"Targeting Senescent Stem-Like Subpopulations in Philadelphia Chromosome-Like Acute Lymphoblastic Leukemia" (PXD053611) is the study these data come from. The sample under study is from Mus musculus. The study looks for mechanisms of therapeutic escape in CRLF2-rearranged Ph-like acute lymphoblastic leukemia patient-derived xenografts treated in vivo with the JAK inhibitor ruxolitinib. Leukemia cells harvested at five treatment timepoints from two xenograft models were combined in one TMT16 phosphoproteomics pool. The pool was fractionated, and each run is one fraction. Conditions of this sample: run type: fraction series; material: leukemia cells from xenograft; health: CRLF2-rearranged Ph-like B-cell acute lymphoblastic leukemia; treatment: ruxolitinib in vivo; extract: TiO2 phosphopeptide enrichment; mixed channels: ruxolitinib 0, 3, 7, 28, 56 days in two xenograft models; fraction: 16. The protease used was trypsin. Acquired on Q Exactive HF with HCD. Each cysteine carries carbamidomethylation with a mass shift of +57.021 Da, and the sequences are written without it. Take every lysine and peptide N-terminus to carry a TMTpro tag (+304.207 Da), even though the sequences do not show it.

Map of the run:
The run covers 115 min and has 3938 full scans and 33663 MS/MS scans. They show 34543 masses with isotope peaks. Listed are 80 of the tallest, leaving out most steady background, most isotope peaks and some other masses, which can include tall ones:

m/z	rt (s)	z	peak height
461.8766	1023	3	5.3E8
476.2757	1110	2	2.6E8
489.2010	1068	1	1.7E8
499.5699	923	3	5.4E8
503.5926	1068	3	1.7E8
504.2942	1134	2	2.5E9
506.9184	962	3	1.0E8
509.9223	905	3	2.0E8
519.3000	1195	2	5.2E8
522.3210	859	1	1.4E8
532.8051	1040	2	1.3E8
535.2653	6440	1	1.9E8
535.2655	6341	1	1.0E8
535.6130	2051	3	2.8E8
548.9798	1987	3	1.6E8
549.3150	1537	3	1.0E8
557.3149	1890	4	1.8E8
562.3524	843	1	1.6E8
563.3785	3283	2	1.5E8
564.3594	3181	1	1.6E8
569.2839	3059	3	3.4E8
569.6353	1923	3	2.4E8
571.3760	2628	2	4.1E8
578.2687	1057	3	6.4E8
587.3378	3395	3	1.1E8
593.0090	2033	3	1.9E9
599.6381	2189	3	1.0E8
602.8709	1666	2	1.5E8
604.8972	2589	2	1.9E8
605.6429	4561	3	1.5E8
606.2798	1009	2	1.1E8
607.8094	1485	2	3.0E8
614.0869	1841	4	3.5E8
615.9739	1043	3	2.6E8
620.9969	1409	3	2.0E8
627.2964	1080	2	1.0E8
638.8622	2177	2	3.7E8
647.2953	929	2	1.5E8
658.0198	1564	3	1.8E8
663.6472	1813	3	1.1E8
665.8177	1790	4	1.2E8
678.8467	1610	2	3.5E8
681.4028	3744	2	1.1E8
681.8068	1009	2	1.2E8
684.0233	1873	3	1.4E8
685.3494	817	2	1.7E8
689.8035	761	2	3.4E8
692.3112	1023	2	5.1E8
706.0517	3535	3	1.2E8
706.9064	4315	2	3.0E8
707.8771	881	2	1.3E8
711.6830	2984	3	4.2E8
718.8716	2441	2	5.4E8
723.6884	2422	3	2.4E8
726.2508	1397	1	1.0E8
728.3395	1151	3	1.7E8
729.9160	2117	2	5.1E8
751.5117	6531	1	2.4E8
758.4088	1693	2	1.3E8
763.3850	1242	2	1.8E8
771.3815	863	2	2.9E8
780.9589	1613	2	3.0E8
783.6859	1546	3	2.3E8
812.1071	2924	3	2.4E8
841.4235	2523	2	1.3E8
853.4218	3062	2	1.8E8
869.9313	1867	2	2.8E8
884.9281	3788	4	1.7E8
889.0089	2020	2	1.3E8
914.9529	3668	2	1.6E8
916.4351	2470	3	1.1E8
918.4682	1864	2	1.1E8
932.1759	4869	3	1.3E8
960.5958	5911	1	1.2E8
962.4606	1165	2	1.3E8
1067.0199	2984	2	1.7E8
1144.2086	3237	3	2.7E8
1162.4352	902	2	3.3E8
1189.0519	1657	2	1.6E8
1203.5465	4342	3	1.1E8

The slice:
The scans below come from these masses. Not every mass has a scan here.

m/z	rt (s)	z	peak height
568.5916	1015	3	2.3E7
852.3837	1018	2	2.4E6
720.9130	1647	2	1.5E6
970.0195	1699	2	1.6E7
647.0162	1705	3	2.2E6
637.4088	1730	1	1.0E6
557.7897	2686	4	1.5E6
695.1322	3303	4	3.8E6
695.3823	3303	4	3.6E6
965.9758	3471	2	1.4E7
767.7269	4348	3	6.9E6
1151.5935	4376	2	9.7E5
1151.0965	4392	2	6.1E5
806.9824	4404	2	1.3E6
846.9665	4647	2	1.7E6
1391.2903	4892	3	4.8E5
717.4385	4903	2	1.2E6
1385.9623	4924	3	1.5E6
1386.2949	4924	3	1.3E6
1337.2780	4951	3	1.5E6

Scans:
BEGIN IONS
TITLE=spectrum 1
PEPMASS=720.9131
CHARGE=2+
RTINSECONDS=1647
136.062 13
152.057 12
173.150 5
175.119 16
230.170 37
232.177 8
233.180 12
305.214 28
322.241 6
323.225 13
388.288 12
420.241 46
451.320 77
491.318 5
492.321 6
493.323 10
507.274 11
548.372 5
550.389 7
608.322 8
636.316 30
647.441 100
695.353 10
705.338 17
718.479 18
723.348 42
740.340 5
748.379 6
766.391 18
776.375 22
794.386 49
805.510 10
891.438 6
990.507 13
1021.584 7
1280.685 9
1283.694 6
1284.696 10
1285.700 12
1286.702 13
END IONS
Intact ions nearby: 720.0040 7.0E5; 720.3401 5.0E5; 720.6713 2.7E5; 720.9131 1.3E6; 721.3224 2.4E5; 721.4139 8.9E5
Top candidate: DSESAPVK [very strong]
Fragment assignments: 305.214 is whole tag, 420.241 is b1, 451.320 is y1, 507.274 is b2, 550.389 is y2, 608.322 is a3, 636.316 is b3, 647.441 is y3, 695.353 is a4, 705.338 is b4-H2O, 718.479 is y4, 723.348 is b4, 766.391 is a5, 776.375 is b5-H2O, 794.386 is b5, 805.510 is y5, 891.438 is b6, 990.507 is b7, 1021.584 is y7

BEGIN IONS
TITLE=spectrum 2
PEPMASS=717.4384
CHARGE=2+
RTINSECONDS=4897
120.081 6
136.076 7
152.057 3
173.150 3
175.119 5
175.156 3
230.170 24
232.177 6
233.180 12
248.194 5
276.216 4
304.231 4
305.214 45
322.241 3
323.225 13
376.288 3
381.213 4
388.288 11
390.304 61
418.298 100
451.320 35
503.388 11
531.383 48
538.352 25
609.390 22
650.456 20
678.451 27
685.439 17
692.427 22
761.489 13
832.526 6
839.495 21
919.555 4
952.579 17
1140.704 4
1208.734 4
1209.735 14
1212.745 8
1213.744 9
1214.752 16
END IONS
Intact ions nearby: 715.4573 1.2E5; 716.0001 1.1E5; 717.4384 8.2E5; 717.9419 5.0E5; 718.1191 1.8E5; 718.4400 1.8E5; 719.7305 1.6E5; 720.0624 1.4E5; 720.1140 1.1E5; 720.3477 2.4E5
Top candidate: IIFM[Oxidation]ASK [very strong]
Fragment assignments: 120.081 is F immonium, 305.214 is whole tag, 390.304 is a1, 418.298 is b1, 451.320 is y1, 503.388 is a2, 531.383 is b2, 538.352 is y2, 609.390 is y3, 650.456 is a3, 678.451 is b3, 685.439 is precursor-CH4SO++, 692.427 is y4-CH4SO, 761.489 is b4-CH4SO, 832.526 is b5-CH4SO, 839.495 is y5-CH4SO, 919.555 is b6-CH4SO, 952.579 is y6-CH4SO

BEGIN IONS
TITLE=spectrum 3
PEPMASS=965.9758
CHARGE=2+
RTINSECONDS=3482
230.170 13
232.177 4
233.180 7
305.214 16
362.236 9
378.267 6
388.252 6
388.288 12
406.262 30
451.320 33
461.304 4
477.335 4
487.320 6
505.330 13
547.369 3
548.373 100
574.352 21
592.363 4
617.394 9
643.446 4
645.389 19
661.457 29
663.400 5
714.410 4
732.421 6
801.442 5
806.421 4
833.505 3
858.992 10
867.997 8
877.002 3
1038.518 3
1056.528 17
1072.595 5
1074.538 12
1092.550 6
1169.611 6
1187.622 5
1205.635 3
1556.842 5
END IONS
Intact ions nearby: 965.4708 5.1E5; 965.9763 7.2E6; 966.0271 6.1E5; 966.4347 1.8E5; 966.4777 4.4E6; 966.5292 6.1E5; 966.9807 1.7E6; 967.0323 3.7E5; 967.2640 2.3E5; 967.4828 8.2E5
Top candidate: TVSAS[Phospho]S[Phospho]TGDLPK [moderate]; alternatively TVSAS[Phospho]ST[Phospho]GDLPK [very weak]; alternatively TVSASS[Phospho]T[Phospho]GDLPK [very weak]
Too few site-determining ions to place the modification firmly.
Fragment assignments (first sequence): 305.214 is whole tag, 378.267 is a1, 406.262 is b1, 451.320 is y1, 477.335 is a2, 487.320 is b2-H2O, 505.330 is b2, 548.373 is y2, 574.352 is b3-H2O, 592.363 is b3, 643.446 is y3-H2O, 645.389 is b4-H2O, 661.457 is y3, 663.400 is b4, 732.421 is b5-H3PO4, 833.505 is y5

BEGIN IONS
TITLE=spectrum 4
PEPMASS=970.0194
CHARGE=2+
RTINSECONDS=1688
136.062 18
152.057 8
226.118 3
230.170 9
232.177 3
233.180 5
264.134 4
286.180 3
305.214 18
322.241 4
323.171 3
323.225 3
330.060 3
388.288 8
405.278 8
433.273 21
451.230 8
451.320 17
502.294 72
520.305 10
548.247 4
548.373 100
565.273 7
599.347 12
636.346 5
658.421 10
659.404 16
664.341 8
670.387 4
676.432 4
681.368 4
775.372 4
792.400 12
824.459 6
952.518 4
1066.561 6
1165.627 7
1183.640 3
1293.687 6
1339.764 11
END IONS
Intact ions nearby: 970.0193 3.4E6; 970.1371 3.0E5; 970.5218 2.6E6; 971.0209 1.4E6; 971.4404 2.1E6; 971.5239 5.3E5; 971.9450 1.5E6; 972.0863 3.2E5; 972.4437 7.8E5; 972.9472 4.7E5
Top candidate: QS[Phospho]PPQQNVQPK [very strong]
Fragment assignments: 226.118 is internal-PQ, 305.214 is whole tag, 323.171 is internal-PPQ, 405.278 is a1, 433.273 is b1, 451.230 is internal-PPQQ, 451.320 is y1, 502.294 is b2-H3PO4, 548.373 is y2, 565.273 is internal-PPQQN, 599.347 is b3-H3PO4, 658.421 is y3-H2O, 659.404 is y3-NH3, 664.341 is internal-PPQQNV, 670.387 is y9++, 676.432 is y3, 824.459 is b5-H3PO4, 952.518 is b6-H3PO4, 1066.561 is b7-H3PO4, 1165.627 is b8-H3PO4, 1293.687 is b9-H3PO4, 1339.764 is y9

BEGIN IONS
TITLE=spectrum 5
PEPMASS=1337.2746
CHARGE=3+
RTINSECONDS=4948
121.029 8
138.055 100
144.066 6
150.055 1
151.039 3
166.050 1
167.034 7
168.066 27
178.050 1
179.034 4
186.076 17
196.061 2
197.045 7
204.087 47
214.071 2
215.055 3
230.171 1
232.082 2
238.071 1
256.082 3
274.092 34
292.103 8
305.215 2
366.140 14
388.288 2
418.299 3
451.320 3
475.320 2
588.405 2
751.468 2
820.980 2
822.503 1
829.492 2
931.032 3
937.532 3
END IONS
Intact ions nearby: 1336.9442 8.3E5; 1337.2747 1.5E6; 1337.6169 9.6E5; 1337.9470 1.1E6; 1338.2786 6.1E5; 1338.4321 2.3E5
Top candidate: LGIYADVGNK, glycosylated (about 2352 Da of glycan, composition uncertain) [strong]
Fragment assignments: 138.055 is ox HexNAc fragment, 144.066 is ox HexNAc fragment, 168.066 is ox HexNAc-2H2O, 186.076 is ox HexNAc-H2O, 204.087 is ox HexNAc, 274.092 is ox NeuAc-H2O, 292.103 is ox NeuAc, 305.215 is whole tag, 366.140 is ox HexHexNAc, 418.299 is b1, 451.320 is y1, 475.320 is b2, 588.405 is b3, 751.468 is b4, 822.503 is b5, 829.492 is Y0++, 931.032 is Y1++, 937.532 is b6

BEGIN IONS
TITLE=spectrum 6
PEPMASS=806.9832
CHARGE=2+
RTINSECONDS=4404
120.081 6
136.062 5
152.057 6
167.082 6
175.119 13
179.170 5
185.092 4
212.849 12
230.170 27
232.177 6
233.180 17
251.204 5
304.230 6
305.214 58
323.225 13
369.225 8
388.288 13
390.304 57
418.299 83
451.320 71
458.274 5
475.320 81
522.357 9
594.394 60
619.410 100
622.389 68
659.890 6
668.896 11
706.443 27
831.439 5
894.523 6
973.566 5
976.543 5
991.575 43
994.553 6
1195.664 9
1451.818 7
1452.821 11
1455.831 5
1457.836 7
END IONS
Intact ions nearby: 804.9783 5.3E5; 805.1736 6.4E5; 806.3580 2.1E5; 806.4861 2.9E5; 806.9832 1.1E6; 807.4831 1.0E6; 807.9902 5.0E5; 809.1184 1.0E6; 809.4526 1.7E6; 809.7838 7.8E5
Top candidate: IGFPSTSPAK [very strong]
Fragment assignments: 120.081 is F immonium, 167.082 is internal-PS-H2O, 185.092 is internal-PS, 305.214 is whole tag, 390.304 is a1, 418.299 is b1, 451.320 is y1, 475.320 is b2, 522.357 is y2, 594.394 is a3, 619.410 is y3, 622.389 is b3, 706.443 is y4, 894.523 is y6, 973.566 is y7-H2O, 976.543 is b7-H2O, 991.575 is y7, 994.553 is b7, 1195.664 is y9

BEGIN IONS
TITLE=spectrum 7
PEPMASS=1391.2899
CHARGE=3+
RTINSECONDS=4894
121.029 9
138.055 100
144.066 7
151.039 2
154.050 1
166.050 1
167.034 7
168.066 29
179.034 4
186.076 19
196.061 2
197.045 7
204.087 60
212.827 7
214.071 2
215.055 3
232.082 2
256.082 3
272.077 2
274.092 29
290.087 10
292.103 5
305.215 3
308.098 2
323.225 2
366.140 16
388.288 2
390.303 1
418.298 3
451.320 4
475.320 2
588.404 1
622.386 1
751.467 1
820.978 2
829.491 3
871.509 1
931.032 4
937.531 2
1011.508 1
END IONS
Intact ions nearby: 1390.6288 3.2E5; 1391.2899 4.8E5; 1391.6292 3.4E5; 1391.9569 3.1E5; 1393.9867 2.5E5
Top candidate: LGIYADVGN[Glycan:HexNAc4Hex5NeuAc2NeuGc1]K selected as M+2 [strong]
Fragment assignments: 138.055 is ox HexNAc fragment, 144.066 is ox HexNAc fragment, 168.066 is ox HexNAc-2H2O, 186.076 is ox HexNAc-H2O, 204.087 is ox HexNAc, 274.092 is ox NeuAc-H2O, 290.087 is ox NeuGc-H2O, 292.103 is ox NeuAc, 305.215 is whole tag, 308.098 is ox NeuGc, 366.140 is ox HexHexNAc, 390.303 is a1, 418.298 is b1, 451.320 is y1, 475.320 is b2, 588.404 is b3, 622.386 is y3, 751.467 is b4, 829.491 is Y0++, 931.032 is Y1++, 937.531 is b6

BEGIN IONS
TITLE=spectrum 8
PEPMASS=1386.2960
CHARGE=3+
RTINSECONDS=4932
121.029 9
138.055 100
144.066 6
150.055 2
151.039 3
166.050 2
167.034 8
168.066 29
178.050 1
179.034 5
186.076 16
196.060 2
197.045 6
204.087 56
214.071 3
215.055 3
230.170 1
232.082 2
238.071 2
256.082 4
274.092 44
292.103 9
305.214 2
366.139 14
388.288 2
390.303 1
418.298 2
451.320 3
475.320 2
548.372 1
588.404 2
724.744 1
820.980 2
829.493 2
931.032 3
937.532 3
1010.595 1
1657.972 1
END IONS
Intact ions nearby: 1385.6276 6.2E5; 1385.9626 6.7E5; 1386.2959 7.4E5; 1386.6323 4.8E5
Top candidate: LGIYADVGNK, glycosylated (about 2499 Da of glycan, composition uncertain) [strong]
Fragment assignments: 138.055 is ox HexNAc fragment, 144.066 is ox HexNAc fragment, 168.066 is ox HexNAc-2H2O, 186.076 is ox HexNAc-H2O, 204.087 is ox HexNAc, 305.214 is whole tag, 366.139 is ox HexHexNAc, 390.303 is a1, 418.298 is b1, 451.320 is y1, 475.320 is b2, 588.404 is b3, 829.493 is Y0++, 931.032 is Y1++, 937.532 is b6, 1657.972 is Y0

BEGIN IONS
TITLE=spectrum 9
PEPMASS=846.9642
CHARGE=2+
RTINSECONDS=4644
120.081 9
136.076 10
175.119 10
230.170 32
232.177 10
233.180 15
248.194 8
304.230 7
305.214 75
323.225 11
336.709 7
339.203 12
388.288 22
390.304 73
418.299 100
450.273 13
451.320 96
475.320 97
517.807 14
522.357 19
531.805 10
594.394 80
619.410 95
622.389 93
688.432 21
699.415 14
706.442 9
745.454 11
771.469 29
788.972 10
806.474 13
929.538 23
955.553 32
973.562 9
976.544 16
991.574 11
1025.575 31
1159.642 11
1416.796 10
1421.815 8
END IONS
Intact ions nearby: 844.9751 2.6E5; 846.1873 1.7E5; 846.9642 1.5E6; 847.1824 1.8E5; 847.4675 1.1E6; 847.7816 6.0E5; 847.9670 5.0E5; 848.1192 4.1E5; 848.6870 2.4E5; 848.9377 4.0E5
Relative to scan 6, the neutral mass is about 79.96 Da heavier. Recurring here: scan 6's b1, b2, b3, y1, y2 and y3.
Top candidate: IGFPSTS[Phospho]PAK [weak]; alternatively IGFPST[Phospho]SPAK [very weak]
Too few site-determining ions to place the modification firmly.
Fragment assignments (first sequence): 120.081 is F immonium, 305.214 is whole tag, 390.304 is a1, 418.299 is b1, 451.320 is y1, 475.320 is b2, 522.357 is y2, 594.394 is a3, 619.410 is y3, 622.389 is b3, 688.432 is y4-H3PO4, 806.474 is b5, 973.562 is y7-H3PO4, 976.544 is b7-H3PO4

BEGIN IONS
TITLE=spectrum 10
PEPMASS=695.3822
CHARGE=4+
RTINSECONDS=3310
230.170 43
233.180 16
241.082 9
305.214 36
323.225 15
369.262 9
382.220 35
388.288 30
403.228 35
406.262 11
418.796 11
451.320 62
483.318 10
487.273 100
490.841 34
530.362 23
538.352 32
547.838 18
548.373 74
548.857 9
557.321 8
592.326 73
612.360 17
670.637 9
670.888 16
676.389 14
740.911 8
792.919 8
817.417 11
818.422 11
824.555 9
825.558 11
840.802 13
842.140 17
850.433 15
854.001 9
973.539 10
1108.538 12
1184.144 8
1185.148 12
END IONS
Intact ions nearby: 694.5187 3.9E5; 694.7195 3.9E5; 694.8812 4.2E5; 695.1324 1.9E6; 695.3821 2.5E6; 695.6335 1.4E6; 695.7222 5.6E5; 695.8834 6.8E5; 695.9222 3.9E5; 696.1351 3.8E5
Top candidate: TADGRVS[Phospho]PAGGTLDDKPK selected as M+1 [strong]
Fragment assignments: 305.214 is whole tag, 403.228 is b5++, 406.262 is b1, 451.320 is y1, 487.273 is b7-H3PO4++, 490.841 is y3++, 530.362 is y2-H2O, 548.373 is y2, 592.326 is b3, 670.637 is precursor-H3PO4++++, 670.888 is precursor-H3PO4++++ 13C, 792.919 is b14-H3PO4++, 850.433 is b15-H3PO4++, 854.001 is y11++, 973.539 is b7-H3PO4

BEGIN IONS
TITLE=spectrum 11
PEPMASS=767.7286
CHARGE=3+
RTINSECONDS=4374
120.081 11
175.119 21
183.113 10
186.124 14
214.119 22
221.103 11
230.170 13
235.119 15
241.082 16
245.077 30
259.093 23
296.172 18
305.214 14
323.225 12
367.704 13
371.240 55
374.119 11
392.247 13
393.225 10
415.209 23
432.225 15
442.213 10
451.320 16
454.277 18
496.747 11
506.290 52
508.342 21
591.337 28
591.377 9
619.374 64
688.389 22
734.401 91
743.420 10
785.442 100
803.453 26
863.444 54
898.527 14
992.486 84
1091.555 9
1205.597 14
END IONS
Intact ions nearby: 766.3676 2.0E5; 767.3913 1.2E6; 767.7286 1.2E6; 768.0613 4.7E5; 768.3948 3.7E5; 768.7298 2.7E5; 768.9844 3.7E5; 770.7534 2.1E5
Top candidate: VTYDSFCSNGASSIGK [weak]
Fragment assignments: 120.081 is F immonium, 305.214 is whole tag, 451.320 is y1, 508.342 is y2

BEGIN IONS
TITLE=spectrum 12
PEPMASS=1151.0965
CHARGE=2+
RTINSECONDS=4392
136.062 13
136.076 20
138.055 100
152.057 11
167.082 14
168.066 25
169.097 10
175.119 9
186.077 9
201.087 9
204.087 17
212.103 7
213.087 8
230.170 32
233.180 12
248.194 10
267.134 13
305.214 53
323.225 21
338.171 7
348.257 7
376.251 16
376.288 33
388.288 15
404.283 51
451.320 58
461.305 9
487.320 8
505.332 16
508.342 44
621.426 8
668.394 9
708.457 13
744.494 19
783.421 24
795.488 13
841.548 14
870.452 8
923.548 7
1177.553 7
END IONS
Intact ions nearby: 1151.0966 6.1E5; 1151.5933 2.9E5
Top candidate: VTYDSFCSNGASSIGK [strong]
Fragment assignments: 136.076 is Y immonium, 305.214 is whole tag, 376.288 is a1, 404.283 is b1, 451.320 is y1, 487.320 is b2-H2O, 505.332 is b2, 508.342 is y2, 621.426 is y3, 668.394 is b3, 708.457 is y4, 783.421 is b4, 795.488 is y5, 870.452 is b5, 923.548 is y7, 1177.553 is b7

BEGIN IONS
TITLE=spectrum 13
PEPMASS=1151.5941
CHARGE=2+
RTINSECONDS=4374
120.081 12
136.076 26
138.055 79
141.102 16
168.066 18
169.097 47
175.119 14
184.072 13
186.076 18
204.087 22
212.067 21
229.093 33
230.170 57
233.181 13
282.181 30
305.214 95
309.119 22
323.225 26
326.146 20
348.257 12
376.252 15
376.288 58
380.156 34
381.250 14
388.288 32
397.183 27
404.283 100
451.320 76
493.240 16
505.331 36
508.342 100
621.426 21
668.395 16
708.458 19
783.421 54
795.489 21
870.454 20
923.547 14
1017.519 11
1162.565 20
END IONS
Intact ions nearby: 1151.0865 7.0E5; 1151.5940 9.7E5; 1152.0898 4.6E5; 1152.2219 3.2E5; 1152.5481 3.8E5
Top candidate: VTYDSFCSNGASSIGK selected as M+1 [strong]
Fragment assignments: 120.081 is F immonium, 136.076 is Y immonium, 305.214 is whole tag, 376.288 is a1, 404.283 is b1, 451.320 is y1, 505.331 is b2, 508.342 is y2, 621.426 is y3, 668.395 is b3, 708.458 is y4, 783.421 is b4, 795.489 is y5, 870.454 is b5, 923.547 is y7, 1017.519 is b6

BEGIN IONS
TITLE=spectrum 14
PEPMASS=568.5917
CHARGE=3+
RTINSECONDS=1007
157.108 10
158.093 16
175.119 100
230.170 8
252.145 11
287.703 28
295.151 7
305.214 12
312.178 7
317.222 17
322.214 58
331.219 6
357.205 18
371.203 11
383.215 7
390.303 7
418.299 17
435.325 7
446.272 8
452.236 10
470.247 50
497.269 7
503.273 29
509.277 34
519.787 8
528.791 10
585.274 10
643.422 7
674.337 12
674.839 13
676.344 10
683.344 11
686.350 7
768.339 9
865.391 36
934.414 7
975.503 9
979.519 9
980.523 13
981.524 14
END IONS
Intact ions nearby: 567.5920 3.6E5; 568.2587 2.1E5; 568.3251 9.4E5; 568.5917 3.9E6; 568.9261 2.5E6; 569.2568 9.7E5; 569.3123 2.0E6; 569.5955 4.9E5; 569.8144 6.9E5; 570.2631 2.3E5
Top candidate: LRS[Phospho]PS[Phospho]NDSAHR [very strong]
Fragment assignments: 157.108 is y1-H2O, 158.093 is y1-NH3, 175.119 is y1, 287.703 is b2++, 295.151 is y2-NH3, 305.214 is whole tag, 312.178 is y2, 322.214 is b3-H3PO4++, 371.203 is b3++, 383.215 is y3, 390.303 is a1, 418.299 is b1, 452.236 is y4-H2O, 470.247 is y4, 585.274 is y5, 643.422 is b3-H3PO4, 768.339 is y7-H3PO4, 865.391 is y8-H3PO4

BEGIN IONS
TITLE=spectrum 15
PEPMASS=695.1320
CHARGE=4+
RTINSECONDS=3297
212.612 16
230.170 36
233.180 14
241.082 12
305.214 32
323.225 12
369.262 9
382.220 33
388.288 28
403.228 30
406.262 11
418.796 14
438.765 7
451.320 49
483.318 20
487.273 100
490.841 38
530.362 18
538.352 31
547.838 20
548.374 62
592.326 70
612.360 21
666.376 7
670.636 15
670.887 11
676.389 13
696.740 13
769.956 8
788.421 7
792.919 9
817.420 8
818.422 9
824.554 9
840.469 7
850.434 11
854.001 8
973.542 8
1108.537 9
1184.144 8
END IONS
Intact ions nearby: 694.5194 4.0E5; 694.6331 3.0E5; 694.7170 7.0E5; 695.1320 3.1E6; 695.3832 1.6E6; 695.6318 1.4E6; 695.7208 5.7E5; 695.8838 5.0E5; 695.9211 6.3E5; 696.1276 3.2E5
Top candidate: TADGRVS[Phospho]PAGGTLDDKPK [very strong]
Fragment assignments: 305.214 is whole tag, 403.228 is b5++, 406.262 is b1, 451.320 is y1, 487.273 is b7-H3PO4++, 490.841 is y3++, 530.362 is y2-H2O, 548.374 is y2, 592.326 is b3, 670.636 is precursor-H3PO4++++, 670.887 is precursor-H3PO4++++ 13C, 769.956 is y9++, 788.421 is b5-NH3, 792.919 is b14-H3PO4++, 850.434 is b15-H3PO4++, 854.001 is y11++, 973.542 is b7-H3PO4

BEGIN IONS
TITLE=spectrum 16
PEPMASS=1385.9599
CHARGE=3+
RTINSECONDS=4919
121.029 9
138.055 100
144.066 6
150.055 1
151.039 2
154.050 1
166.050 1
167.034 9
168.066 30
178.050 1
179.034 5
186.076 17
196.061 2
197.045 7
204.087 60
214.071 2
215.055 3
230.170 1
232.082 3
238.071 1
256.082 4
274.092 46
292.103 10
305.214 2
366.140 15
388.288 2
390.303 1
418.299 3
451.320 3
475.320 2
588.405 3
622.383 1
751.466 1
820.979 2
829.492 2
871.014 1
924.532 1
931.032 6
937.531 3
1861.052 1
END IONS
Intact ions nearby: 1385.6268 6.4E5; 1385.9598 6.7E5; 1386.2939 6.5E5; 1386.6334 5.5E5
Top candidate: LGIYADVGN[Glycan:HexNAc4Hex5NeuAc3]K selected as M+2 [strong]
Fragment assignments: 138.055 is ox HexNAc fragment, 144.066 is ox HexNAc fragment, 168.066 is ox HexNAc-2H2O, 186.076 is ox HexNAc-H2O, 204.087 is ox HexNAc, 274.092 is ox NeuAc-H2O, 292.103 is ox NeuAc, 305.214 is whole tag, 366.140 is ox HexHexNAc, 390.303 is a1, 418.299 is b1, 451.320 is y1, 475.320 is b2, 588.405 is b3, 622.383 is y3, 751.466 is b4, 829.492 is Y0++, 931.032 is Y1++, 937.531 is b6, 1861.052 is Y1

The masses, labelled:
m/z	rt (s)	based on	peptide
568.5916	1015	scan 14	LRS[Phospho]PS[Phospho]NDSAHR
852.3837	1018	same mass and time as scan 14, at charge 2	LRS[Phospho]PS[Phospho]NDSAHR
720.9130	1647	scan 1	DSESAPVK
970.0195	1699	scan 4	QS[Phospho]PPQQNVQPK
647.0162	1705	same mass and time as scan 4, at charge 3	QS[Phospho]PPQQNVQPK
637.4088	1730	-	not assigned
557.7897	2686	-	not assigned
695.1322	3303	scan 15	TADGRVS[Phospho]PAGGTLDDKPK
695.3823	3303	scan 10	TADGRVS[Phospho]PAGGTLDDKPK selected as M+1
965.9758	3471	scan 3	TVSAS[Phospho]S[Phospho]TGDLPK (site uncertain)
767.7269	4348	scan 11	VTYDSFCSNGASSIGK (uncertain)
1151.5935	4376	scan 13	VTYDSFCSNGASSIGK selected as M+1
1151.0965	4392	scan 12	VTYDSFCSNGASSIGK
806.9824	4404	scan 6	IGFPSTSPAK
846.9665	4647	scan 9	IGFPSTS[Phospho]PAK (site uncertain)
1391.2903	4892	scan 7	LGIYADVGN[Glycan:HexNAc4Hex5NeuAc2NeuGc1]K selected as M+2
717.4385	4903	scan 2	IIFM[Oxidation]ASK
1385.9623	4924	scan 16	LGIYADVGN[Glycan:HexNAc4Hex5NeuAc3]K selected as M+2
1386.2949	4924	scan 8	LGIYADVGNK carrying about 2499 Da of N-glycan of unsettled composition
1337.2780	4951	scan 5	LGIYADVGNK plus an N-glycan near 2352 Da; its composition is open